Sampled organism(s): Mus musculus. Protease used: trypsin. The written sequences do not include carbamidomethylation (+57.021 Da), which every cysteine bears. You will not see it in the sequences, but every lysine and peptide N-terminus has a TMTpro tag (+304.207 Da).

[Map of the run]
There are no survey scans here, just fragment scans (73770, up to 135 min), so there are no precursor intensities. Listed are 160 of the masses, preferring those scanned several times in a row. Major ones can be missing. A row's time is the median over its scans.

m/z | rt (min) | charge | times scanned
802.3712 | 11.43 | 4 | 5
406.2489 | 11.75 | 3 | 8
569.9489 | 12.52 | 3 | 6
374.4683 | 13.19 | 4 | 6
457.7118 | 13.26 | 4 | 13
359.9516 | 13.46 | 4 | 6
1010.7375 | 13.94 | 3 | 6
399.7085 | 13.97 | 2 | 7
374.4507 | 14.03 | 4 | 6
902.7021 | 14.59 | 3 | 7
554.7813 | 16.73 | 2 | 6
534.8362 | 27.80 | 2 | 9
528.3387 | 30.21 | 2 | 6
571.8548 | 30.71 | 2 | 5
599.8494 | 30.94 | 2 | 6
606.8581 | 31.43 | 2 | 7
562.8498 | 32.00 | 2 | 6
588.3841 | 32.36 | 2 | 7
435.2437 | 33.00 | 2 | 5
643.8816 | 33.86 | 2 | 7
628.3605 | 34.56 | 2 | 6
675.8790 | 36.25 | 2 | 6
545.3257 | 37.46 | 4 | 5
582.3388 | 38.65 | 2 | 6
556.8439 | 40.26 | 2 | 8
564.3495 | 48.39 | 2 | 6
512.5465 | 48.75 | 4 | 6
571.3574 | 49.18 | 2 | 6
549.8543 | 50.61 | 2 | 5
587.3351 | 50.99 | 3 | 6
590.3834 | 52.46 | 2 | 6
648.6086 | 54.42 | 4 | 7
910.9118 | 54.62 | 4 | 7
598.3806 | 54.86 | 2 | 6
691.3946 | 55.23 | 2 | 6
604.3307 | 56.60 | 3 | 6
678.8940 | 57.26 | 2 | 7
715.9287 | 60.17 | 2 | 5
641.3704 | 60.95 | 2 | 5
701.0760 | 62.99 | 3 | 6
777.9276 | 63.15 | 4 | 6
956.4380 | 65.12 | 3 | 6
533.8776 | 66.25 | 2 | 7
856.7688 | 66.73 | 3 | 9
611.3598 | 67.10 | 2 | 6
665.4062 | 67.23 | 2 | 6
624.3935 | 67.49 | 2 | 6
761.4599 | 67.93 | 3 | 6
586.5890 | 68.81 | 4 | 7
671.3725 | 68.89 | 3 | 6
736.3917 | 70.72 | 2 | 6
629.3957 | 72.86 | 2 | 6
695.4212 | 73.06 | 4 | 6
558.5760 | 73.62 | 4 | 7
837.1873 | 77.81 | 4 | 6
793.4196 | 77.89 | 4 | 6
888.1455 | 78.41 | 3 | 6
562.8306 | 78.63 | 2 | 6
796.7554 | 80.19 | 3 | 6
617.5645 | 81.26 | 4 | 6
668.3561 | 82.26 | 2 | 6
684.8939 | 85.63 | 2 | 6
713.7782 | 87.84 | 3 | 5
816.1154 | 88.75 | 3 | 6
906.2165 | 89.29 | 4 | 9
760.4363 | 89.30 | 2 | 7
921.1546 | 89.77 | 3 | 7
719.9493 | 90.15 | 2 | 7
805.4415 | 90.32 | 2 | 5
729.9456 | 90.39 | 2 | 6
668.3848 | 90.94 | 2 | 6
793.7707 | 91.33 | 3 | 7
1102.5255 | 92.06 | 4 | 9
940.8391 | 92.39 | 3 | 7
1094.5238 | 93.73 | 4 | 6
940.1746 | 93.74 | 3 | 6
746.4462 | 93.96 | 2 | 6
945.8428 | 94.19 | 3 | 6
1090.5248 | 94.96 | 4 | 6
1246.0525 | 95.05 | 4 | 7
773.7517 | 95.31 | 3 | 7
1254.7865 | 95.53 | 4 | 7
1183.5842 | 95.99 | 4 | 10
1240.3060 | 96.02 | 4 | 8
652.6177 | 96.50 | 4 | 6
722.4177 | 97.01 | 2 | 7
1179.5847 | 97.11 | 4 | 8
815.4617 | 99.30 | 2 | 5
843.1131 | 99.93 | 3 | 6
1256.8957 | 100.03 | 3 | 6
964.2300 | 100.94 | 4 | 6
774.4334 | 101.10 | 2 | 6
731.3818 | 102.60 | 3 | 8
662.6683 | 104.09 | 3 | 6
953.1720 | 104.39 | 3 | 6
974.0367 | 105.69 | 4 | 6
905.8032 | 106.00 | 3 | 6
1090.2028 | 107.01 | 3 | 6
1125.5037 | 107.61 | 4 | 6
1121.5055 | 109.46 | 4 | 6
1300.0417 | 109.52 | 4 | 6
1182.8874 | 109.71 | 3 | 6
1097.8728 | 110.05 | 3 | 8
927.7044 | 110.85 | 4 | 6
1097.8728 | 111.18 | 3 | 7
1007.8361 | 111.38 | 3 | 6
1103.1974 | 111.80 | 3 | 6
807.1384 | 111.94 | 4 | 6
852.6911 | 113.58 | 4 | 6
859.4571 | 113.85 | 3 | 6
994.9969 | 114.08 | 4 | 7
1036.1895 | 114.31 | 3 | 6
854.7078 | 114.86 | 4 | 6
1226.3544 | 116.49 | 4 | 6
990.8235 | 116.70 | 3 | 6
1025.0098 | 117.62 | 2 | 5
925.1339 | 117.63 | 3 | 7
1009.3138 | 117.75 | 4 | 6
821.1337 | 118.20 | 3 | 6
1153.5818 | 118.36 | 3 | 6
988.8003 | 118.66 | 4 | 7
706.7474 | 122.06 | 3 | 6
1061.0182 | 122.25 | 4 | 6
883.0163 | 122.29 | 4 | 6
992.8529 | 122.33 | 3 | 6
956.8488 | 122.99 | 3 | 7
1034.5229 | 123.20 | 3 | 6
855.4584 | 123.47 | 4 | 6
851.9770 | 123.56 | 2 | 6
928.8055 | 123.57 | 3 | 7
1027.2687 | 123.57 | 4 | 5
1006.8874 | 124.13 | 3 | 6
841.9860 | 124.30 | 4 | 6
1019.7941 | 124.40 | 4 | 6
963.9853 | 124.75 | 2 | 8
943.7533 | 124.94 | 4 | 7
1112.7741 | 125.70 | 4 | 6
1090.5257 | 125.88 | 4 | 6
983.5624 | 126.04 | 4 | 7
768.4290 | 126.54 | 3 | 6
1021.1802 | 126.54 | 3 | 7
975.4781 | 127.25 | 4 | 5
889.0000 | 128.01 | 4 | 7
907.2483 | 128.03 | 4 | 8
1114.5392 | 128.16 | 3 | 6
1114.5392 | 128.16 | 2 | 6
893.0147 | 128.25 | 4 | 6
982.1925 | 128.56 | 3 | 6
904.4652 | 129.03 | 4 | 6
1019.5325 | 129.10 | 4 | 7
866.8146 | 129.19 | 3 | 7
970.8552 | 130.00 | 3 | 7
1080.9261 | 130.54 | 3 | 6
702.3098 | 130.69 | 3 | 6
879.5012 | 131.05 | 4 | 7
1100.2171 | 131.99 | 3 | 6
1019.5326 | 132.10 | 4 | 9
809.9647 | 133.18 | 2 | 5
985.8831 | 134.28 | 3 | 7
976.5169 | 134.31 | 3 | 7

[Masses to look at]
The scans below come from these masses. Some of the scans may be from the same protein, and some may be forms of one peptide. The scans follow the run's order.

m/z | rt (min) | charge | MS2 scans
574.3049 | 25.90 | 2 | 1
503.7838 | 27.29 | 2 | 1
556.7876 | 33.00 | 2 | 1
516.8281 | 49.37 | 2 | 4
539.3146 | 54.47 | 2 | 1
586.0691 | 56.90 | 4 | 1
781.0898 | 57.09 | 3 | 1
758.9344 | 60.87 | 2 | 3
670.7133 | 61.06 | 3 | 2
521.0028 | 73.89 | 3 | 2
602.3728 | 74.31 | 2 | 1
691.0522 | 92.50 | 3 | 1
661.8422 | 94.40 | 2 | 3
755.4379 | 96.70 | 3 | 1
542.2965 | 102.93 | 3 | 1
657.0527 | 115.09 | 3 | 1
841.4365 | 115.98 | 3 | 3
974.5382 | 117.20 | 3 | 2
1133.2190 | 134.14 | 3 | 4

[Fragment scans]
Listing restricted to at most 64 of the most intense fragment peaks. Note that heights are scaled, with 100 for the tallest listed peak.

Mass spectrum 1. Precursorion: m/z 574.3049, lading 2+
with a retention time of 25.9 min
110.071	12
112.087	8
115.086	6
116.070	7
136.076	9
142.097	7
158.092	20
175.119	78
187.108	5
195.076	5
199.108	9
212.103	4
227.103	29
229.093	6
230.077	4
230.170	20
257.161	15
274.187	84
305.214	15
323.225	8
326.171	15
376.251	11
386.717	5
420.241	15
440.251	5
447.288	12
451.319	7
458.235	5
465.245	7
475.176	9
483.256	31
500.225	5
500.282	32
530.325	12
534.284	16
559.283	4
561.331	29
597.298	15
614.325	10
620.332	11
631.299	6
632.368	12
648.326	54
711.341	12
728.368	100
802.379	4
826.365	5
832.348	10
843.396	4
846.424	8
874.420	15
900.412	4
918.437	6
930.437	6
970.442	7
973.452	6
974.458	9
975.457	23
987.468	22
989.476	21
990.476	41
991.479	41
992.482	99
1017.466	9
Shortlist:
1. DNNPEVR (0.99)
Protein: Ran-binding protein 6 (Ranbp6, Q8BIV3)
Peak identities:
110.071	12 (none)
112.087	8 (immonium R-NH3)
115.086	6 (none)
116.070	7 (none)
136.076	9 (none)
142.097	7 (none)
158.092	20 (y1-NH3)
175.119	78 (y1)
187.108	5 (none)
195.076	5 (none)
199.108	9 (internal PE-CO)
212.103	4 (internal NP)
227.103	29 (internal PE)
229.093	6 (internal NN)
230.077	4 (none)
230.170	20 (none)
257.161	15 (y2-NH3)
274.187	84 (y2)
305.214	15 (tag ion)
323.225	8 (none)
326.171	15 (internal PEV)
376.251	11 (none)
386.717	5 (none)
420.241	15 (b1)
440.251	5 (none)
447.288	12 (none)
451.319	7 (none)
458.235	5 (none)
465.245	7 (none)
475.176	9 (none)
483.256	31 (y4-NH3)
500.225	5 (none)
500.282	32 (y4)
530.325	12 (none)
534.284	16 (b2)
559.283	4 (none)
561.331	29 (none)
597.298	15 (y5-NH3)
614.325	10 (y5)
620.332	11 (a3)
631.299	6 (b3-NH3)
632.368	12 (none)
648.326	54 (b3)
711.341	12 (y6-NH3)
728.368	100 (y6)
802.379	4 (none)
826.365	5 (none)
832.348	10 (none)
843.396	4 (none)
846.424	8 (a5)
874.420	15 (b5)
900.412	4 (none)
918.437	6 (none)
930.437	6 (none)
970.442	7 (none)
973.452	6 (none)
974.458	9 (none)
975.457	23 (none)
987.468	22 (none)
989.476	21 (none)
990.476	41 (none)
991.479	41 (none)
992.482	99 (none)
1017.466	9 (none)

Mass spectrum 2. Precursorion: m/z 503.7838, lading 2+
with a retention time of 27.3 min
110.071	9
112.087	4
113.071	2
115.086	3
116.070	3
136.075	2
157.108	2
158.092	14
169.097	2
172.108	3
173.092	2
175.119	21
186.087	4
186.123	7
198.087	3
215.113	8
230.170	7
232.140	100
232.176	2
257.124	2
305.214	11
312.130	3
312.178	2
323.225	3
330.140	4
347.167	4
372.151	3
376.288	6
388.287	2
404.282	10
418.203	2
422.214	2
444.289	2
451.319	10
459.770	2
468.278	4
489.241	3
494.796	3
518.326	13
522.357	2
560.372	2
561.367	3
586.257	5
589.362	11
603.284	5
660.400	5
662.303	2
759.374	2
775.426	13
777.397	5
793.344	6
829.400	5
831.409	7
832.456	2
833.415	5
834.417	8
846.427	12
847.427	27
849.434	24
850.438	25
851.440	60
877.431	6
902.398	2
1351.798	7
Shortlist:
1. VNAADGR (0.99)
Protein: Semaphorin-3C (Sema3c, Q62181)
Peak identities:
110.071	9 (none)
112.087	4 (immonium R-NH3)
113.071	2 (none)
115.086	3 (none)
116.070	3 (none)
136.075	2 (none)
157.108	2 (y1-H2O)
158.092	14 (y1-NH3)
169.097	2 (none)
172.108	3 (none)
173.092	2 (none)
175.119	21 (y1)
186.087	4 (internal NA)
186.123	7 (none)
198.087	3 (none)
215.113	8 (y2-NH3)
230.170	7 (none)
232.140	100 (y2)
232.176	2 (none)
257.124	2 (internal NAA)
305.214	11 (tag ion)
312.130	3 (none)
312.178	2 (none)
323.225	3 (none)
330.140	4 (y3-NH3)
347.167	4 (y3)
372.151	3 (internal NAAD)
376.288	6 (a1)
388.287	2 (none)
404.282	10 (b1)
418.203	2 (y4)
422.214	2 (none)
444.289	2 (none)
451.319	10 (none)
459.770	2 (none)
468.278	4 (none)
489.241	3 (y5)
494.796	3 (none)
518.326	13 (b2)
522.357	2 (none)
560.372	2 (none)
561.367	3 (a3)
586.257	5 (y6-NH3)
589.362	11 (b3)
603.284	5 (y6)
660.400	5 (b4)
662.303	2 (none)
759.374	2 (none)
775.426	13 (b5)
777.397	5 (none)
793.344	6 (none)
829.400	5 (none)
831.409	7 (none)
832.456	2 (none)
833.415	5 (none)
834.417	8 (none)
846.427	12 (none)
847.427	27 (none)
849.434	24 (none)
850.438	25 (none)
851.440	60 (none)
877.431	6 (none)
902.398	2 (none)
1351.798	7 (none)

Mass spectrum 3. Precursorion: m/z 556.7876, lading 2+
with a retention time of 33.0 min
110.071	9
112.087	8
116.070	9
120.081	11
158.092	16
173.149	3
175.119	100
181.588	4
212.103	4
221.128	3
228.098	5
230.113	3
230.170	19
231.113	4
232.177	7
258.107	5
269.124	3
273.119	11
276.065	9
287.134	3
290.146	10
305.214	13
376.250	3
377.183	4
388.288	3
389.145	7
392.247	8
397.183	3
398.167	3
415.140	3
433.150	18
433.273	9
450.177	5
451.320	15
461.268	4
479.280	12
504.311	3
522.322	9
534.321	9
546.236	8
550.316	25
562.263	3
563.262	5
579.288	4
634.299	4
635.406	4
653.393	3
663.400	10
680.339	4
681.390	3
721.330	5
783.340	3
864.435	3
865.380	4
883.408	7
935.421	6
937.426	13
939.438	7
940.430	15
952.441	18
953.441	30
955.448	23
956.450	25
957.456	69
Shortlist:
1. SSALCDR (0.99)
Protein: Serine/threonine-protein phosphatase 2A 55 kDa regulatory subunit B delta isoform (Ppp2r2d, Q925E7)
Peak identities:
110.071	9 (none)
112.087	8 (immonium R-NH3)
116.070	9 (none)
120.081	11 (none)
158.092	16 (y1-NH3)
173.149	3 (none)
175.119	100 (y1)
181.588	4 (none)
212.103	4 (none)
221.128	3 (none)
228.098	5 (none)
230.113	3 (none)
230.170	19 (none)
231.113	4 (none)
232.177	7 (none)
258.107	5 (none)
269.124	3 (none)
273.119	11 (y2-NH3)
276.065	9 (none)
287.134	3 (none)
290.146	10 (y2)
305.214	13 (tag ion)
376.250	3 (none)
377.183	4 (none)
388.288	3 (none)
389.145	7 (none)
392.247	8 (b1)
397.183	3 (none)
398.167	3 (none)
415.140	3 (none)
433.150	18 (y3-NH3)
433.273	9 (none)
450.177	5 (y3)
451.320	15 (none)
461.268	4 (b2-H2O)
479.280	12 (b2)
504.311	3 (none)
522.322	9 (a3)
534.321	9 (none)
546.236	8 (y4-NH3)
550.316	25 (b3)
562.263	3 (none)
563.262	5 (y4)
579.288	4 (none)
634.299	4 (y5)
635.406	4 (a4)
653.393	3 (none)
663.400	10 (b4)
680.339	4 (none)
681.390	3 (none)
721.330	5 (y6)
783.340	3 (none)
864.435	3 (none)
865.380	4 (none)
883.408	7 (none)
935.421	6 (none)
937.426	13 (none)
939.438	7 (none)
940.430	15 (none)
952.441	18 (none)
953.441	30 (none)
955.448	23 (none)
956.450	25 (none)
957.456	69 (none)

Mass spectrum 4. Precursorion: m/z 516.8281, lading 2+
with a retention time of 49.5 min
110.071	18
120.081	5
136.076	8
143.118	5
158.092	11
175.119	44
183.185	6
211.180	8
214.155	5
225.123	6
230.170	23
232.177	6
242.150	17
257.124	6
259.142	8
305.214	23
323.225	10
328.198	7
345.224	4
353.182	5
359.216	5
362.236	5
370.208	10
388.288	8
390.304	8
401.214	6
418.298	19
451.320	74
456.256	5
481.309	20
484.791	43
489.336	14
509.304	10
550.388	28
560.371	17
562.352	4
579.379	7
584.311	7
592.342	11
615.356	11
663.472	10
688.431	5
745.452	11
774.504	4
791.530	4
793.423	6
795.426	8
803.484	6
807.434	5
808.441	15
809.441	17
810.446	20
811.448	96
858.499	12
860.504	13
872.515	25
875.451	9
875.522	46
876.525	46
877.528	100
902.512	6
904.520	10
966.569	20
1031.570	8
Shortlist:
1. IAAQGIR (0.90)
2. LAAQGIR (0.05)
Protein: Methylthioribose-1-phosphate isomerase (Mri1, Q9CQT1)
Peak identities (first sequence):
110.071	18 (none)
120.081	5 (none)
136.076	8 (none)
143.118	5 (none)
158.092	11 (y1-NH3)
175.119	44 (y1)
183.185	6 (none)
211.180	8 (none)
214.155	5 (none)
225.123	6 (none)
230.170	23 (none)
232.177	6 (none)
242.150	17 (none)
257.124	6 (none)
259.142	8 (none)
305.214	23 (tag ion)
323.225	10 (none)
328.198	7 (y3-NH3)
345.224	4 (y3)
353.182	5 (none)
359.216	5 (none)
362.236	5 (none)
370.208	10 (none)
388.288	8 (none)
390.304	8 (a1)
401.214	6 (none)
418.298	19 (b1)
451.320	74 (none)
456.256	5 (y4-NH3)
481.309	20 (none)
484.791	43 (none)
489.336	14 (b2)
509.304	10 (none)
550.388	28 (none)
560.371	17 (b3)
562.352	4 (none)
579.379	7 (none)
584.311	7 (none)
592.342	11 (none)
615.356	11 (y6)
663.472	10 (none)
688.431	5 (b4)
745.452	11 (b5)
774.504	4 (none)
791.530	4 (none)
793.423	6 (none)
795.426	8 (none)
803.484	6 (none)
807.434	5 (none)
808.441	15 (none)
809.441	17 (none)
810.446	20 (none)
811.448	96 (none)
858.499	12 (none)
860.504	13 (none)
872.515	25 (none)
875.451	9 (none)
875.522	46 (none)
876.525	46 (none)
877.528	100 (none)
902.512	6 (none)
904.520	10 (none)
966.569	20 (none)
1031.570	8 (none)

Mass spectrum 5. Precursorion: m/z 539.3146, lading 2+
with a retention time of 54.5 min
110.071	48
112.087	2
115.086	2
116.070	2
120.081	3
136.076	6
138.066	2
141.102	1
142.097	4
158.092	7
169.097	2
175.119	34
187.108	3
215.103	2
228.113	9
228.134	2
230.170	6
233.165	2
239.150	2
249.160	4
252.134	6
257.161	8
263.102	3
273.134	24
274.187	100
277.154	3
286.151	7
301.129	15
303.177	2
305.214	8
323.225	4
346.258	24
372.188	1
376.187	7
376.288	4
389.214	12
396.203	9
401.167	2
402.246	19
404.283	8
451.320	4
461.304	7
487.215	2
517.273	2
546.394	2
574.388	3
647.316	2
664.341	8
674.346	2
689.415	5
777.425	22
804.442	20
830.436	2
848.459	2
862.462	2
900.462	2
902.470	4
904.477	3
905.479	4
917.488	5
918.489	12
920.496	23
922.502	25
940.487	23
Shortlist:
1. VGIDDVR (0.99)
Protein: Cap-specific mRNA (nucleoside-2'-O-)-methyltransferase 1 (Cmtr1, Q9DBC3)
Peak identities:
110.071	48 (none)
112.087	2 (immonium R-NH3)
115.086	2 (none)
116.070	2 (none)
120.081	3 (none)
136.076	6 (none)
138.066	2 (none)
141.102	1 (none)
142.097	4 (none)
158.092	7 (y1-NH3)
169.097	2 (none)
175.119	34 (y1)
187.108	3 (none)
215.103	2 (none)
228.113	9 (none)
228.134	2 (none)
230.170	6 (none)
233.165	2 (none)
239.150	2 (none)
249.160	4 (none)
252.134	6 (none)
257.161	8 (y2-NH3)
263.102	3 (none)
273.134	24 (none)
274.187	100 (y2)
277.154	3 (none)
286.151	7 (none)
301.129	15 (none)
303.177	2 (none)
305.214	8 (tag ion)
323.225	4 (none)
346.258	24 (none)
372.188	1 (y3-NH3)
376.187	7 (none)
376.288	4 (a1)
389.214	12 (y3)
396.203	9 (none)
401.167	2 (internal GIDD)
402.246	19 (none)
404.283	8 (b1)
451.320	4 (none)
461.304	7 (b2)
487.215	2 (y4-NH3)
517.273	2 (none)
546.394	2 (a3)
574.388	3 (b3)
647.316	2 (none)
664.341	8 (none)
674.346	2 (y6)
689.415	5 (b4)
777.425	22 (none)
804.442	20 (b5)
830.436	2 (none)
848.459	2 (none)
862.462	2 (none)
900.462	2 (none)
902.470	4 (none)
904.477	3 (none)
905.479	4 (none)
917.488	5 (none)
918.489	12 (none)
920.496	23 (none)
922.502	25 (none)
940.487	23 (none)

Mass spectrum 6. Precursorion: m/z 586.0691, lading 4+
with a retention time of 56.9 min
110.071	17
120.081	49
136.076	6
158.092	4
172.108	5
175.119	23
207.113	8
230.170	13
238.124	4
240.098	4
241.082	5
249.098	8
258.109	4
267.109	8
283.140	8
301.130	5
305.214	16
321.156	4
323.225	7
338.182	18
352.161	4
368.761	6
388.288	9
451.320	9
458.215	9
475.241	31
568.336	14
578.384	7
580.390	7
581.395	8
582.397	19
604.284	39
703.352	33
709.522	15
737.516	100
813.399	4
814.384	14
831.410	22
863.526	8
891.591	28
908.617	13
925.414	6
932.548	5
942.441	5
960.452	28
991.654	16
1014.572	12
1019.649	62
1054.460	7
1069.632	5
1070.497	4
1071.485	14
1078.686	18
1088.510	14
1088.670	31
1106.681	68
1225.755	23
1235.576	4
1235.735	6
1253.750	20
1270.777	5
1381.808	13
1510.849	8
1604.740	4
Shortlist:
1. KPGQSFQEQVEHYR (0.99)
Protein: U2 snRNP-associated SURP motif-containing protein (U2surp, Q6NV83)
Peak identities:
110.071	17 (immonium H)
120.081	49 (immonium F)
136.076	6 (immonium Y)
158.092	4 (y1-NH3)
172.108	5 (none)
175.119	23 (y1)
207.113	8 (none)
230.170	13 (none)
238.124	4 (y3^2)
240.098	4 (internal QE-H2O)
241.082	5 (none)
249.098	8 (internal EH-H2O)
258.109	4 (internal QE)
267.109	8 (internal EH)
283.140	8 (internal PGQ)
301.130	5 (internal HY)
305.214	16 (tag ion)
321.156	4 (y2-NH3)
323.225	7 (none)
338.182	18 (y2)
352.161	4 (none)
368.761	6 (none)
388.288	9 (none)
451.320	9 (none)
458.215	9 (y3-NH3)
475.241	31 (y3)
568.336	14 (none)
578.384	7 (none)
580.390	7 (none)
581.395	8 (none)
582.397	19 (none)
604.284	39 (y4)
703.352	33 (y5)
709.522	15 (a1)
737.516	100 (b1)
813.399	4 (y6-H2O)
814.384	14 (y6-NH3)
831.410	22 (y6)
863.526	8 (none)
891.591	28 (b3)
908.617	13 (none)
925.414	6 (none)
932.548	5 (none)
942.441	5 (y7-H2O)
960.452	28 (y7)
991.654	16 (a4)
1014.572	12 (none)
1019.649	62 (b4)
1054.460	7 (none)
1069.632	5 (none)
1070.497	4 (y8-H2O)
1071.485	14 (y8-NH3)
1078.686	18 (a5)
1088.510	14 (y8)
1088.670	31 (b5-H2O)
1106.681	68 (b5)
1225.755	23 (a6)
1235.576	4 (y9)
1235.735	6 (b6-H2O)
1253.750	20 (b6)
1270.777	5 (none)
1381.808	13 (b7)
1510.849	8 (b8)
1604.740	4 (y13)

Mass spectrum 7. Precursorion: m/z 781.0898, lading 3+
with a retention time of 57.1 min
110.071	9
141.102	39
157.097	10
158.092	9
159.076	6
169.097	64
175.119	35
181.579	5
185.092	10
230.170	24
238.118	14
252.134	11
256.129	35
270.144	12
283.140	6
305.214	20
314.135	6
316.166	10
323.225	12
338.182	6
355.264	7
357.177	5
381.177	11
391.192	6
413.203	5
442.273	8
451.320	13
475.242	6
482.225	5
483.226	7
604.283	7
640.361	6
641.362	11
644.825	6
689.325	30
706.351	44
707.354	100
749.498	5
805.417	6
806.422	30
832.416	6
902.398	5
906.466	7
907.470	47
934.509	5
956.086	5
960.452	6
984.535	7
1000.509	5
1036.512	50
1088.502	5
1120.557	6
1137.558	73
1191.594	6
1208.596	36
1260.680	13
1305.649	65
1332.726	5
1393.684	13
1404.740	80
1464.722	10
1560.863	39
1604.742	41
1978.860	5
The same neutral mass as scan 6, in a different charge state and at about the same time. Shared peaks include scan 6's y1, y2, y3, y4, y7, y8 and y13.
Shortlist:
1. KPGQSFQEQVEHYR (0.90)
Protein: U2 snRNP-associated SURP motif-containing protein (U2surp, Q6NV83)
Peak identities:
110.071	9 (immonium H)
141.102	39 (none)
157.097	10 (none)
158.092	9 (y1-NH3)
159.076	6 (none)
169.097	64 (none)
175.119	35 (y1)
181.579	5 (none)
185.092	10 (none)
230.170	24 (none)
238.118	14 (none)
252.134	11 (none)
256.129	35 (none)
270.144	12 (none)
283.140	6 (none)
305.214	20 (tag ion)
314.135	6 (none)
316.166	10 (none)
323.225	12 (none)
338.182	6 (y2)
355.264	7 (none)
357.177	5 (none)
381.177	11 (none)
391.192	6 (none)
413.203	5 (none)
442.273	8 (none)
451.320	13 (none)
475.242	6 (y3)
482.225	5 (none)
483.226	7 (none)
604.283	7 (y4)
640.361	6 (none)
641.362	11 (none)
644.825	6 (none)
689.325	30 (none)
706.351	44 (none)
707.354	100 (none)
749.498	5 (none)
805.417	6 (none)
806.422	30 (none)
832.416	6 (none)
902.398	5 (none)
906.466	7 (none)
907.470	47 (none)
934.509	5 (none)
956.086	5 (none)
960.452	6 (y7)
984.535	7 (none)
1000.509	5 (none)
1036.512	50 (none)
1088.502	5 (y8)
1120.557	6 (none)
1137.558	73 (none)
1191.594	6 (none)
1208.596	36 (none)
1260.680	13 (none)
1305.649	65 (none)
1332.726	5 (none)
1393.684	13 (none)
1404.740	80 (none)
1464.722	10 (none)
1560.863	39 (none)
1604.742	41 (y13)
1978.860	5 (none)

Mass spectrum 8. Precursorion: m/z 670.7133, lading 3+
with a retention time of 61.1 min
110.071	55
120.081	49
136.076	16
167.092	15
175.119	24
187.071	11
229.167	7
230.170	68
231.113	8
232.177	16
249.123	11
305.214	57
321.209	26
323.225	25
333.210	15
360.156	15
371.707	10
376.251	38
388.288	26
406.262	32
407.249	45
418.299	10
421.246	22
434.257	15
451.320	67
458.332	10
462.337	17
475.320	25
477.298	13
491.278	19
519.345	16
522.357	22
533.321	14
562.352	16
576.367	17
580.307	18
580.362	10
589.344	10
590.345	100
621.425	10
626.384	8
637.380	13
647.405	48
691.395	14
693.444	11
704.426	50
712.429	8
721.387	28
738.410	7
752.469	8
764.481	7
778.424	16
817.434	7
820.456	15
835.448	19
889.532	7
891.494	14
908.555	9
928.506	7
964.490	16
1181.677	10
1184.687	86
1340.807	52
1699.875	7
Shortlist:
1. TIQGHLQSENFK (0.99)
Protein: U2 snRNP-associated SURP motif-containing protein (U2surp, Q6NV83)
Peak identities:
110.071	55 (immonium H)
120.081	49 (immonium F)
136.076	16 (none)
167.092	15 (none)
175.119	24 (none)
187.071	11 (none)
229.167	7 (none)
230.170	68 (none)
231.113	8 (none)
232.177	16 (none)
249.123	11 (none)
305.214	57 (tag ion)
321.209	26 (none)
323.225	25 (none)
333.210	15 (none)
360.156	15 (none)
371.707	10 (none)
376.251	38 (none)
388.288	26 (none)
406.262	32 (b1)
407.249	45 (none)
418.299	10 (none)
421.246	22 (b5^2)
434.257	15 (none)
451.320	67 (y1)
458.332	10 (none)
462.337	17 (none)
475.320	25 (none)
477.298	13 (none)
491.278	19 (none)
519.345	16 (b2)
522.357	22 (none)
533.321	14 (none)
562.352	16 (none)
576.367	17 (none)
580.307	18 (none)
580.362	10 (none)
589.344	10 (none)
590.345	100 (none)
621.425	10 (none)
626.384	8 (none)
637.380	13 (none)
647.405	48 (b3)
691.395	14 (none)
693.444	11 (none)
704.426	50 (b4)
712.429	8 (y3)
721.387	28 (none)
738.410	7 (none)
752.469	8 (none)
764.481	7 (none)
778.424	16 (none)
817.434	7 (none)
820.456	15 (none)
835.448	19 (none)
889.532	7 (none)
891.494	14 (none)
908.555	9 (none)
928.506	7 (y5)
964.490	16 (none)
1181.677	10 (none)
1184.687	86 (none)
1340.807	52 (none)
1699.875	7 (none)
Probable co-eluting peptide: EGVMVAK (2+), giving b2 491.278, y2 522.357, b3 590.345, y3 621.425, b4 721.387, y4 752.469, b5 820.456, b6 891.494, y6 908.555

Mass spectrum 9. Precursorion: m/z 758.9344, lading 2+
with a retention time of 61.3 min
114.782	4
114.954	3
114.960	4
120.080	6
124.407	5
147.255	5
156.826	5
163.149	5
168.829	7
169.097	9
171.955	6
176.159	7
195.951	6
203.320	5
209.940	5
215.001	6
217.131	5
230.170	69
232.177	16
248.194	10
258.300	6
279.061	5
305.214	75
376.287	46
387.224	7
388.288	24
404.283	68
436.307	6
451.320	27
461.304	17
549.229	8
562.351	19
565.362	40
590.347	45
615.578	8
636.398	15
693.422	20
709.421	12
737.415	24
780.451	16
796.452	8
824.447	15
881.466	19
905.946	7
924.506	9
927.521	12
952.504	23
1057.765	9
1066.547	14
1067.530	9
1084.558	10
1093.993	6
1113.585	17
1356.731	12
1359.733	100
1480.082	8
Shortlist:
1. VGEFSGANK (0.99)
Protein: Thioredoxin (Txn, P10639)
Peak identities:
114.782	4 (none)
114.954	3 (none)
114.960	4 (none)
120.080	6 (immonium F)
124.407	5 (none)
147.255	5 (none)
156.826	5 (none)
163.149	5 (none)
168.829	7 (none)
169.097	9 (none)
171.955	6 (none)
176.159	7 (none)
195.951	6 (none)
203.320	5 (none)
209.940	5 (none)
215.001	6 (none)
217.131	5 (none)
230.170	69 (none)
232.177	16 (none)
248.194	10 (none)
258.300	6 (none)
279.061	5 (none)
305.214	75 (tag ion)
376.287	46 (a1)
387.224	7 (none)
388.288	24 (none)
404.283	68 (b1)
436.307	6 (none)
451.320	27 (y1)
461.304	17 (b2)
549.229	8 (none)
562.351	19 (a3)
565.362	40 (y2)
590.347	45 (b3)
615.578	8 (none)
636.398	15 (y3)
693.422	20 (y4)
709.421	12 (a4)
737.415	24 (b4)
780.451	16 (y5)
796.452	8 (a5)
824.447	15 (b5)
881.466	19 (b6)
905.946	7 (none)
924.506	9 (a7)
927.521	12 (y6)
952.504	23 (b7)
1057.765	9 (none)
1066.547	14 (b8)
1067.530	9 (none)
1084.558	10 (none)
1093.993	6 (none)
1113.585	17 (y8)
1356.731	12 (none)
1359.733	100 (none)
1480.082	8 (none)

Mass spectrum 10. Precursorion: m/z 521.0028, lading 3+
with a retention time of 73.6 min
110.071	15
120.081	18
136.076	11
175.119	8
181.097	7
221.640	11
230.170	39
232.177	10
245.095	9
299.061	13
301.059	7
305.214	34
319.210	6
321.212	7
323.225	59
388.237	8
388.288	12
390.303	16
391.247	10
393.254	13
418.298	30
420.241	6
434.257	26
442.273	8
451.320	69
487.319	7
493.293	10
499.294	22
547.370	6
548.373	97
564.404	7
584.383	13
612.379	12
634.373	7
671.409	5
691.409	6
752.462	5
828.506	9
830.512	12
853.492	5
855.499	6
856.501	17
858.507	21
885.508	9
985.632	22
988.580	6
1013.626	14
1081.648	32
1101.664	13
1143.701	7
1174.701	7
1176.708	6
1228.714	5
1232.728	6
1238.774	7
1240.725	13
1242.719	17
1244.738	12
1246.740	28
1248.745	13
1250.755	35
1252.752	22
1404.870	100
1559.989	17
Shortlist: no peptide assigned

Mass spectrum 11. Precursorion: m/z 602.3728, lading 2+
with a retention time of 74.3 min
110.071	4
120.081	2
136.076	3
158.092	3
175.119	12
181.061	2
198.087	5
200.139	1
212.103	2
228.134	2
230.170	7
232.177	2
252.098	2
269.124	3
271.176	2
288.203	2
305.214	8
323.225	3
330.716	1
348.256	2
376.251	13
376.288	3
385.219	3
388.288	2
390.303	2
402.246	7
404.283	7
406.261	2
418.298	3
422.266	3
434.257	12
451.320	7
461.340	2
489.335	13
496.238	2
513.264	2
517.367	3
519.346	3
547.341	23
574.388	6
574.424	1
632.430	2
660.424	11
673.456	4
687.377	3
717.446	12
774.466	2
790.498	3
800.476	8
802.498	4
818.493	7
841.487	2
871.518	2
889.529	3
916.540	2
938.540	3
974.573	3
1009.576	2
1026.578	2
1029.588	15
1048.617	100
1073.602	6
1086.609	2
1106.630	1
Shortlist:
1. VIGVENLR (0.99)
Protein: Choline dehydrogenase, mitochondrial (Chdh, Q8BJ64)
Peak identities:
110.071	4 (none)
120.081	2 (none)
136.076	3 (none)
158.092	3 (y1-NH3)
175.119	12 (y1)
181.061	2 (none)
198.087	5 (none)
200.139	1 (none)
212.103	2 (none)
228.134	2 (none)
230.170	7 (none)
232.177	2 (none)
252.098	2 (none)
269.124	3 (none)
271.176	2 (y2-NH3)
288.203	2 (y2)
305.214	8 (tag ion)
323.225	3 (none)
330.716	1 (none)
348.256	2 (none)
376.251	13 (none)
376.288	3 (a1)
385.219	3 (y3-NH3)
388.288	2 (none)
390.303	2 (none)
402.246	7 (y3)
404.283	7 (b1)
406.261	2 (none)
418.298	3 (none)
422.266	3 (none)
434.257	12 (none)
451.320	7 (none)
461.340	2 (none)
489.335	13 (none)
496.238	2 (none)
513.264	2 (none)
517.367	3 (b2)
519.346	3 (none)
547.341	23 (none)
574.388	6 (b3)
574.424	1 (none)
632.430	2 (none)
660.424	11 (none)
673.456	4 (b4)
687.377	3 (y6)
717.446	12 (none)
774.466	2 (none)
790.498	3 (none)
800.476	8 (none)
802.498	4 (b5)
818.493	7 (none)
841.487	2 (none)
871.518	2 (none)
889.529	3 (none)
916.540	2 (b6)
938.540	3 (none)
974.573	3 (none)
1009.576	2 (none)
1026.578	2 (none)
1029.588	15 (none)
1048.617	100 (none)
1073.602	6 (none)
1086.609	2 (none)
1106.630	1 (none)

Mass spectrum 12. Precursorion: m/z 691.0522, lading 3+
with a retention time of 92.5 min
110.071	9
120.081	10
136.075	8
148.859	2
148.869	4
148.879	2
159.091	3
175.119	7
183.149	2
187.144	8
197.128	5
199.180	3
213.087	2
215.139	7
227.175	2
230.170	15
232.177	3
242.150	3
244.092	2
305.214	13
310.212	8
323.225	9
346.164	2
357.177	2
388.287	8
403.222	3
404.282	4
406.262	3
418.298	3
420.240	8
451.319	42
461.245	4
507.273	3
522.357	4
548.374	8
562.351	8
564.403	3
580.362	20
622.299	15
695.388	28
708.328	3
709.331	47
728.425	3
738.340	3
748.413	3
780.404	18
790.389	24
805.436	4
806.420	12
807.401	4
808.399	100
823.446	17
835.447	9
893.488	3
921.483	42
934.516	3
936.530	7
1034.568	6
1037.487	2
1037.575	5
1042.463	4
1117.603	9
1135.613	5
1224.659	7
Shortlist:
1. DSDSVILTLQDEK (0.99)
Protein: Rab9 effector protein with kelch motifs (Rabepk, Q8VCH5)
Peak identities:
110.071	9 (none)
120.081	10 (none)
136.075	8 (none)
148.859	2 (none)
148.869	4 (none)
148.879	2 (none)
159.091	3 (none)
175.119	7 (none)
183.149	2 (none)
187.144	8 (internal LT-CO)
197.128	5 (internal LT-H2O)
199.180	3 (internal IL-CO)
213.087	2 (none)
215.139	7 (internal LT)
227.175	2 (internal IL)
230.170	15 (none)
232.177	3 (none)
242.150	3 (internal LQ)
244.092	2 (internal QD)
305.214	13 (tag ion)
310.212	8 (none)
323.225	9 (none)
346.164	2 (none)
357.177	2 (internal LQD)
388.287	8 (none)
403.222	3 (y4-H2O^2)
404.282	4 (none)
406.262	3 (none)
418.298	3 (none)
420.240	8 (b1)
451.319	42 (y1)
461.245	4 (none)
507.273	3 (b2)
522.357	4 (none)
548.374	8 (none)
562.351	8 (y2-H2O)
564.403	3 (none)
580.362	20 (y2)
622.299	15 (b3)
695.388	28 (y3)
708.328	3 (none)
709.331	47 (b4)
728.425	3 (none)
738.340	3 (none)
748.413	3 (none)
780.404	18 (a5)
790.389	24 (b5-H2O)
805.436	4 (y4-H2O)
806.420	12 (y4-NH3)
807.401	4 (none)
808.399	100 (b5)
823.446	17 (y4)
835.447	9 (none)
893.488	3 (a6)
921.483	42 (b6)
934.516	3 (none)
936.530	7 (y5)
1034.568	6 (b7)
1037.487	2 (none)
1037.575	5 (y6)
1042.463	4 (none)
1117.603	9 (b8-H2O)
1135.613	5 (b8)
1224.659	7 (none)

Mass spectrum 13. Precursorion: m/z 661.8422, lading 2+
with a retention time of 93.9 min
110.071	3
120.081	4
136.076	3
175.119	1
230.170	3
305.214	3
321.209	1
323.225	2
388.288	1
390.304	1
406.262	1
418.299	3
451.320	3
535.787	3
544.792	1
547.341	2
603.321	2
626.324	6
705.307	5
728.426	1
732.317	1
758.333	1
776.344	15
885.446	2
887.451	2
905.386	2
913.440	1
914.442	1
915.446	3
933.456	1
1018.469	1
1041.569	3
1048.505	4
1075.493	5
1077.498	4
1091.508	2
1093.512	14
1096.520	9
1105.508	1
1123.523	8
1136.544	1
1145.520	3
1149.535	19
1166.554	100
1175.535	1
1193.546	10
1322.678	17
Shortlist:
1. LEASITEYA + a sodium ion in place of a proton (+21.982 Da) (site open) (0.35)
Protein: Thioredoxin (Txn, P10639), if the peptide is right
Peak identities:
110.071	3 (none)
120.081	4 (none)
136.076	3 (immonium Y)
175.119	1 (none)
230.170	3 (none)
305.214	3 (tag ion)
321.209	1 (none)
323.225	2 (none)
388.288	1 (none)
390.304	1 (a1)
406.262	1 (none)
418.299	3 (b1)
451.320	3 (none)
535.787	3 (none)
544.792	1 (none)
547.341	2 (b2)
603.321	2 (none)
626.324	6 (none)
705.307	5 (y6)
728.426	1 (none)
732.317	1 (none)
758.333	1 (y7-H2O)
776.344	15 (y7)
885.446	2 (none)
887.451	2 (none)
905.386	2 (y8)
913.440	1 (none)
914.442	1 (none)
915.446	3 (none)
933.456	1 (none)
1018.469	1 (none)
1041.569	3 (none)
1048.505	4 (none)
1075.493	5 (none)
1077.498	4 (none)
1091.508	2 (none)
1093.512	14 (none)
1096.520	9 (none)
1105.508	1 (none)
1123.523	8 (none)
1136.544	1 (none)
1145.520	3 (none)
1149.535	19 (none)
1166.554	100 (none)
1175.535	1 (none)
1193.546	10 (none)
1322.678	17 (precursor)

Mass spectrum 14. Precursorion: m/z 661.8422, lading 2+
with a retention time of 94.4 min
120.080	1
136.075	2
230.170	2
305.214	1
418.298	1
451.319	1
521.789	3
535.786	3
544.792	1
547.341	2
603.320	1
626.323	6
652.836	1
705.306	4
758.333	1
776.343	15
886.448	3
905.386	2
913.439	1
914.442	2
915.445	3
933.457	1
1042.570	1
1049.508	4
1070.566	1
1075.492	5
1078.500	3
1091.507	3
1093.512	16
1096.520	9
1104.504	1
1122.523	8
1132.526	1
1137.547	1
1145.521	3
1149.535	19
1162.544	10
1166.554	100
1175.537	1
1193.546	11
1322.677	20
Shortlist:
1. LEASITEYA with a sodium ion in place of a proton (+21.982 Da); the site is not settled (0.40)
Protein: Thioredoxin (Txn, P10639), if the peptide is right
Peak identities:
120.080	1 (none)
136.075	2 (immonium Y)
230.170	2 (none)
305.214	1 (tag ion)
418.298	1 (b1)
451.319	1 (none)
521.789	3 (none)
535.786	3 (none)
544.792	1 (none)
547.341	2 (b2)
603.320	1 (none)
626.323	6 (none)
652.836	1 (precursor-H2O^2)
705.306	4 (y6)
758.333	1 (y7-H2O)
776.343	15 (y7)
886.448	3 (none)
905.386	2 (y8)
913.439	1 (none)
914.442	2 (none)
915.445	3 (none)
933.457	1 (none)
1042.570	1 (a7)
1049.508	4 (none)
1070.566	1 (b7)
1075.492	5 (none)
1078.500	3 (none)
1091.507	3 (none)
1093.512	16 (none)
1096.520	9 (none)
1104.504	1 (none)
1122.523	8 (none)
1132.526	1 (none)
1137.547	1 (none)
1145.521	3 (none)
1149.535	19 (none)
1162.544	10 (none)
1166.554	100 (none)
1175.537	1 (none)
1193.546	11 (none)
1322.677	20 (precursor)

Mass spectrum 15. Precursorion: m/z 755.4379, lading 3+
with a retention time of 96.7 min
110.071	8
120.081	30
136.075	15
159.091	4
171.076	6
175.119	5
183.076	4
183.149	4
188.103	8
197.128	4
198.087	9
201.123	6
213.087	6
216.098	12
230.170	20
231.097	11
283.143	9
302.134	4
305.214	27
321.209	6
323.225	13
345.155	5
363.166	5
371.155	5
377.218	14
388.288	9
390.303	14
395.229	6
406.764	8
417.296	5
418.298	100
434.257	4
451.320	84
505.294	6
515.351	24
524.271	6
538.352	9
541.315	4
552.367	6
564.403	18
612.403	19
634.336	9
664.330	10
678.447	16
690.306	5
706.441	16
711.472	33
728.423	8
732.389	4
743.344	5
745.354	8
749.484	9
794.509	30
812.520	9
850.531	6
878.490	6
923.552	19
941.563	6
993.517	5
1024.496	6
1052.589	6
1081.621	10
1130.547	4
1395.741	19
Shortlist:
1. IPPVTEASLSDTANLK (0.99)
Protein: Sentrin-specific protease 7 (Senp7, Q8BUH8)
Peak identities:
110.071	8 (none)
120.081	30 (none)
136.075	15 (none)
159.091	4 (none)
171.076	6 (none)
175.119	5 (none)
183.076	4 (none)
183.149	4 (none)
188.103	8 (none)
197.128	4 (internal PV)
198.087	9 (none)
201.123	6 (internal VT)
213.087	6 (internal TE-H2O)
216.098	12 (none)
230.170	20 (none)
231.097	11 (internal TE)
283.143	9 (none)
302.134	4 (internal TEA)
305.214	27 (tag ion)
321.209	6 (none)
323.225	13 (none)
345.155	5 (none)
363.166	5 (none)
371.155	5 (none)
377.218	14 (none)
388.288	9 (none)
390.303	14 (a1)
395.229	6 (internal PPVT)
406.764	8 (none)
417.296	5 (none)
418.298	100 (b1)
434.257	4 (none)
451.320	84 (y1)
505.294	6 (none)
515.351	24 (b2)
524.271	6 (internal PPVTE)
538.352	9 (none)
541.315	4 (none)
552.367	6 (none)
564.403	18 (y2)
612.403	19 (b3)
634.336	9 (none)
664.330	10 (none)
678.447	16 (y3)
690.306	5 (none)
706.441	16 (none)
711.472	33 (b4)
728.423	8 (none)
732.389	4 (none)
743.344	5 (none)
745.354	8 (none)
749.484	9 (y4)
794.509	30 (b5-H2O)
812.520	9 (b5)
850.531	6 (y5)
878.490	6 (none)
923.552	19 (b6-H2O)
941.563	6 (b6)
993.517	5 (none)
1024.496	6 (none)
1052.589	6 (y7)
1081.621	10 (b8-H2O)
1130.547	4 (none)
1395.741	19 (none)

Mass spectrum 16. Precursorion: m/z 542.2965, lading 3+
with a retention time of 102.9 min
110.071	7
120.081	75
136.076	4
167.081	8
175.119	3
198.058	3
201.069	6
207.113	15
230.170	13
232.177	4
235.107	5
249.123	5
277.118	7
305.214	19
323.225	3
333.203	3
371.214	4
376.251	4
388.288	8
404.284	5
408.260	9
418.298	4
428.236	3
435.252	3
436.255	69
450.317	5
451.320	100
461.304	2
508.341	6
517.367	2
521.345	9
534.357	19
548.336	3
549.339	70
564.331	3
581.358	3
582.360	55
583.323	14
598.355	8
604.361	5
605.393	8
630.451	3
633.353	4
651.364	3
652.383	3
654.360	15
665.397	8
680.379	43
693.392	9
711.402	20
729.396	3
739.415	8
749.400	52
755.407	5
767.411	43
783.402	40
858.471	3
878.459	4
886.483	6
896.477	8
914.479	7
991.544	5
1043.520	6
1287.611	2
Shortlist:
1. MIMSFEMK (0.99)
Protein: U2 snRNP-associated SURP motif-containing protein (U2surp, Q6NV83)
Peak identities:
110.071	7 (none)
120.081	75 (immonium F)
136.076	4 (none)
167.081	8 (none)
175.119	3 (none)
198.058	3 (none)
201.069	6 (none)
207.113	15 (internal SF-CO)
230.170	13 (none)
232.177	4 (none)
235.107	5 (internal SF)
249.123	5 (internal FE-CO)
277.118	7 (internal FE)
305.214	19 (tag ion)
323.225	3 (none)
333.203	3 (none)
371.214	4 (none)
376.251	4 (none)
388.288	8 (none)
404.284	5 (none)
408.260	9 (a1)
418.298	4 (none)
428.236	3 (none)
435.252	3 (none)
436.255	69 (b1)
450.317	5 (none)
451.320	100 (y1)
461.304	2 (none)
508.341	6 (none)
517.367	2 (none)
521.345	9 (a2)
534.357	19 (none)
548.336	3 (none)
549.339	70 (b2)
564.331	3 (none)
581.358	3 (none)
582.360	55 (y2)
583.323	14 (none)
598.355	8 (none)
604.361	5 (none)
605.393	8 (none)
630.451	3 (none)
633.353	4 (none)
651.364	3 (none)
652.383	3 (a3)
654.360	15 (none)
665.397	8 (none)
680.379	43 (b3)
693.392	9 (y3-H2O)
711.402	20 (y3)
729.396	3 (none)
739.415	8 (a4)
749.400	52 (b4-H2O)
755.407	5 (none)
767.411	43 (b4)
783.402	40 (none)
858.471	3 (y4)
878.459	4 (none)
886.483	6 (a5)
896.477	8 (b5-H2O)
914.479	7 (b5)
991.544	5 (none)
1043.520	6 (b6)
1287.611	2 (none)

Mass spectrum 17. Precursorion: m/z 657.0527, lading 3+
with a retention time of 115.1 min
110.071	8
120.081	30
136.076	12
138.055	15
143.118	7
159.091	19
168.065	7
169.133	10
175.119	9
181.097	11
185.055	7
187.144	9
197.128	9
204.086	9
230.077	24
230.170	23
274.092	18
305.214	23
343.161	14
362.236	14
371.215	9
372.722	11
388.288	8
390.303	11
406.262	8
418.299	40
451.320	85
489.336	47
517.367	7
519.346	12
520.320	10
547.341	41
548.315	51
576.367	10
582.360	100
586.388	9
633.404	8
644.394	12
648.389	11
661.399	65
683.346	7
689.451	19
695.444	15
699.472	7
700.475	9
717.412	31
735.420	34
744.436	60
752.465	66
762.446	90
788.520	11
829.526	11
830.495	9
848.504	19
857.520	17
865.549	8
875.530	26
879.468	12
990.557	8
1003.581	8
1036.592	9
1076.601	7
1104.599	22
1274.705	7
Shortlist:
1. GWLTIN[Deamidated]NIGIMK (0.90)
2. GWLTINN[Deamidated]IGIMK (0.05)
Protein: Dynamin-1 (Dnm1, P39053)
Peak identities (first sequence):
110.071	8 (none)
120.081	30 (none)
136.076	12 (none)
138.055	15 (none)
143.118	7 (none)
159.091	19 (immonium W)
168.065	7 (none)
169.133	10 (none)
175.119	9 (none)
181.097	11 (none)
185.055	7 (none)
187.144	9 (none)
197.128	9 (none)
204.086	9 (none)
230.077	24 (internal N[Deamidated]N)
230.170	23 (none)
274.092	18 (none)
305.214	23 (tag ion)
343.161	14 (internal IN[Deamidated]N)
362.236	14 (b1)
371.215	9 (none)
372.722	11 (none)
388.288	8 (none)
390.303	11 (none)
406.262	8 (none)
418.299	40 (none)
451.320	85 (y1)
489.336	47 (none)
517.367	7 (none)
519.346	12 (none)
520.320	10 (a2)
547.341	41 (none)
548.315	51 (b2)
576.367	10 (none)
582.360	100 (y2)
586.388	9 (none)
633.404	8 (a3)
644.394	12 (none)
648.389	11 (none)
661.399	65 (b3)
683.346	7 (none)
689.451	19 (none)
695.444	15 (y3)
699.472	7 (none)
700.475	9 (none)
717.412	31 (none)
735.420	34 (none)
744.436	60 (b4-H2O)
752.465	66 (y4)
762.446	90 (b4)
788.520	11 (none)
829.526	11 (none)
830.495	9 (none)
848.504	19 (none)
857.520	17 (b5-H2O)
865.549	8 (y5)
875.530	26 (b5)
879.468	12 (none)
990.557	8 (b6)
1003.581	8 (none)
1036.592	9 (none)
1076.601	7 (a7)
1104.599	22 (b7)
1274.705	7 (b9)

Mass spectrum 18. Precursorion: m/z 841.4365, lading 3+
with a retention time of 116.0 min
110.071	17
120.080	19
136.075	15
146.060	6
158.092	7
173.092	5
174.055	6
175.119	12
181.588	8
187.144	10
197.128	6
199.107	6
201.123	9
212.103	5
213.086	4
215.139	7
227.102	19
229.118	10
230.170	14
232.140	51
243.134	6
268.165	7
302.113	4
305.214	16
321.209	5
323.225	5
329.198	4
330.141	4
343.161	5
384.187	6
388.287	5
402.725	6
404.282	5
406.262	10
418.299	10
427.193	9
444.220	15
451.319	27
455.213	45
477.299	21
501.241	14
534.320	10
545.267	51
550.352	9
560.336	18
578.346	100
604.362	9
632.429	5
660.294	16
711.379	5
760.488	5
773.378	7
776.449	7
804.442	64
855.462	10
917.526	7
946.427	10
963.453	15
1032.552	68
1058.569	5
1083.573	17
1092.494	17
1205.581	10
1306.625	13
Shortlist: not identified

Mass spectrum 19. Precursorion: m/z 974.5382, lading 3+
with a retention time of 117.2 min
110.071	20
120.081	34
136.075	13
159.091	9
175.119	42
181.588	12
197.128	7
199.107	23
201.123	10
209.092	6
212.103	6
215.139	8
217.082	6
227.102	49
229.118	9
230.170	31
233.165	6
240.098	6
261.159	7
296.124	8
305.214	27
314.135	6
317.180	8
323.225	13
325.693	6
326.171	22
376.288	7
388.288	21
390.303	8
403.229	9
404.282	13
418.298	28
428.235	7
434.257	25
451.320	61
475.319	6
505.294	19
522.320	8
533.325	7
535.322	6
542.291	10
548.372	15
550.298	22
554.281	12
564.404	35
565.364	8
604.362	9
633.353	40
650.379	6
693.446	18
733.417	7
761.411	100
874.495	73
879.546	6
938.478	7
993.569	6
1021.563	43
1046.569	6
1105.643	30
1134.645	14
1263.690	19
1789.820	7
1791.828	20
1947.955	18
Shortlist:
1. EAQQLFLEPEVLDPESVELK (0.99)
Protein: Flap endonuclease 1 (Fen1, Q8C5X6)
Peak identities:
110.071	20 (none)
120.081	34 (immonium F)
136.075	13 (none)
159.091	9 (none)
175.119	42 (none)
181.588	12 (none)
197.128	7 (none)
199.107	23 (internal EP-CO)
201.123	10 (internal EV-CO)
209.092	6 (internal EP-H2O)
212.103	6 (none)
215.139	8 (none)
217.082	6 (internal ES)
227.102	49 (internal EP)
229.118	9 (internal EV)
230.170	31 (none)
233.165	6 (internal LF-CO)
240.098	6 (none)
261.159	7 (internal LF)
296.124	8 (internal PES-H2O)
305.214	27 (tag ion)
314.135	6 (internal PES)
317.180	8 (none)
323.225	13 (none)
325.693	6 (none)
326.171	22 (internal PEV)
376.288	7 (none)
388.288	21 (none)
390.303	8 (none)
403.229	9 (none)
404.282	13 (none)
418.298	28 (none)
428.235	7 (none)
434.257	25 (b1)
451.320	61 (y1)
475.319	6 (none)
505.294	19 (b2)
522.320	8 (none)
533.325	7 (none)
535.322	6 (none)
542.291	10 (none)
548.372	15 (none)
550.298	22 (none)
554.281	12 (internal PEVLD)
564.404	35 (y2)
565.364	8 (none)
604.362	9 (none)
633.353	40 (b3)
650.379	6 (none)
693.446	18 (y3)
733.417	7 (a4)
761.411	100 (b4)
874.495	73 (b5)
879.546	6 (y5)
938.478	7 (none)
993.569	6 (a6)
1021.563	43 (b6)
1046.569	6 (none)
1105.643	30 (y7)
1134.645	14 (b7)
1263.690	19 (b8)
1789.820	7 (none)
1791.828	20 (none)
1947.955	18 (none)

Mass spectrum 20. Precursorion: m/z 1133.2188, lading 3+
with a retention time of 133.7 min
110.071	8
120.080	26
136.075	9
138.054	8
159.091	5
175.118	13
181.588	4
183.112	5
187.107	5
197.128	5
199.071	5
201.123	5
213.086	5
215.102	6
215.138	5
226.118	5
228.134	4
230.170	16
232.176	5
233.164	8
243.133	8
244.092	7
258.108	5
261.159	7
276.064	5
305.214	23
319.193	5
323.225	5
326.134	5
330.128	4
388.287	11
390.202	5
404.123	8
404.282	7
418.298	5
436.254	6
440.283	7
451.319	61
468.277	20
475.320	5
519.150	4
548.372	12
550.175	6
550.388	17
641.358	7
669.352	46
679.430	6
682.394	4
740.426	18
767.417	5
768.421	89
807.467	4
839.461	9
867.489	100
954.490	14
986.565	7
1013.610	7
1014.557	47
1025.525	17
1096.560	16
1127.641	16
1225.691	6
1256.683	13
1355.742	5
Shortlist:
1. YSNVVFLEVDVDDCQDVAADCEVK (0.99)
Protein: Thioredoxin (Txn, P10639)
Peak identities:
110.071	8 (none)
120.080	26 (immonium F)
136.075	9 (immonium Y)
138.054	8 (none)
159.091	5 (none)
175.118	13 (none)
181.588	4 (none)
183.112	5 (none)
187.107	5 (internal VD-CO)
197.128	5 (none)
199.071	5 (none)
201.123	5 (none)
213.086	5 (none)
215.102	6 (internal VD)
215.138	5 (internal LE-CO)
226.118	5 (none)
228.134	4 (none)
230.170	16 (none)
232.176	5 (none)
233.164	8 (internal FL-CO)
243.133	8 (internal LE)
244.092	7 (internal QD)
258.108	5 (internal AAD)
261.159	7 (internal FL)
276.064	5 (internal DC)
305.214	23 (tag ion)
319.193	5 (none)
323.225	5 (none)
326.134	5 (none)
330.128	4 (internal DVD)
388.287	11 (none)
390.202	5 (internal FLE)
404.123	8 (internal DCQ)
404.282	7 (none)
418.298	5 (none)
436.254	6 (none)
440.283	7 (a1)
451.319	61 (y1)
468.277	20 (b1)
475.320	5 (none)
519.150	4 (internal DDCQ)
548.372	12 (none)
550.175	6 (none)
550.388	17 (y2)
641.358	7 (a3)
669.352	46 (b3)
679.430	6 (y3)
682.394	4 (none)
740.426	18 (a4)
767.417	5 (none)
768.421	89 (b4)
807.467	4 (none)
839.461	9 (y4)
867.489	100 (b5)
954.490	14 (y5)
986.565	7 (a6)
1013.610	7 (none)
1014.557	47 (b6)
1025.525	17 (y6)
1096.560	16 (y7)
1127.641	16 (b7)
1225.691	6 (none)
1256.683	13 (b8)
1355.742	5 (b9)

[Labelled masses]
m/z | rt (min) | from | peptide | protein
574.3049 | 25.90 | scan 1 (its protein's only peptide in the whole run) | DNNPEVR | Ranbp6 (rests on one peptide)
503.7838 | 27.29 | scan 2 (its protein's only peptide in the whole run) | VNAADGR | Sema3c (rests on one peptide)
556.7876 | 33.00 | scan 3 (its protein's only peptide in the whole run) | SSALCDR | Ppp2r2d (rests on one peptide)
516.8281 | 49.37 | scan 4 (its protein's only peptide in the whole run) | IAAQGIR | Mri1 (rests on one peptide)
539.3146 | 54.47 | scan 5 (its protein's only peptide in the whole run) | VGIDDVR | Cmtr1 (rests on one peptide)
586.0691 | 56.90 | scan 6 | KPGQSFQEQVEHYR | U2surp
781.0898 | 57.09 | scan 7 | KPGQSFQEQVEHYR | U2surp
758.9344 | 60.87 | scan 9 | VGEFSGANK | Txn
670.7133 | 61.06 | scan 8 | TIQGHLQSENFK | U2surp
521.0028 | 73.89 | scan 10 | unassigned | -
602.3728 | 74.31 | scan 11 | VIGVENLR | Chdh
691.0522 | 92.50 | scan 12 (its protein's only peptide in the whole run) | DSDSVILTLQDEK | Rabepk (rests on one peptide)
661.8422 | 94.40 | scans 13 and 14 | LEASITEYA with a sodium ion in place of a proton (+21.982 Da) (unlocalised) (only a guess) | Txn, if the peptide is right
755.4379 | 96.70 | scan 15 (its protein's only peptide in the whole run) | IPPVTEASLSDTANLK | Senp7 (rests on one peptide)
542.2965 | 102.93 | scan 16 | MIMSFEMK | U2surp
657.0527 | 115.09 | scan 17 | GWLTIN[Deamidated]NIGIMK (site uncertain) | Dnm1
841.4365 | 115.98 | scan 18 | unassigned | -
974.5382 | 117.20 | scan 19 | EAQQLFLEPEVLDPESVELK | Fen1
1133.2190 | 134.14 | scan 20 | YSNVVFLEVDVDDCQDVAADCEVK | Txn

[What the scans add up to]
- Scans 6, 7, 8 and 16: 3 peptides of U2 snRNP-associated SURP motif-containing protein (U2surp, Q6NV83). These scans cover residues 342-349, 636-647 and 866-879 of its 1029 residues.
- Scans 9 and 20: 2 peptides of Thioredoxin (Txn, P10639). These scans cover residues 49-72 and 86-94 of its 105 residues. Scans 13 and 14 may belong here too.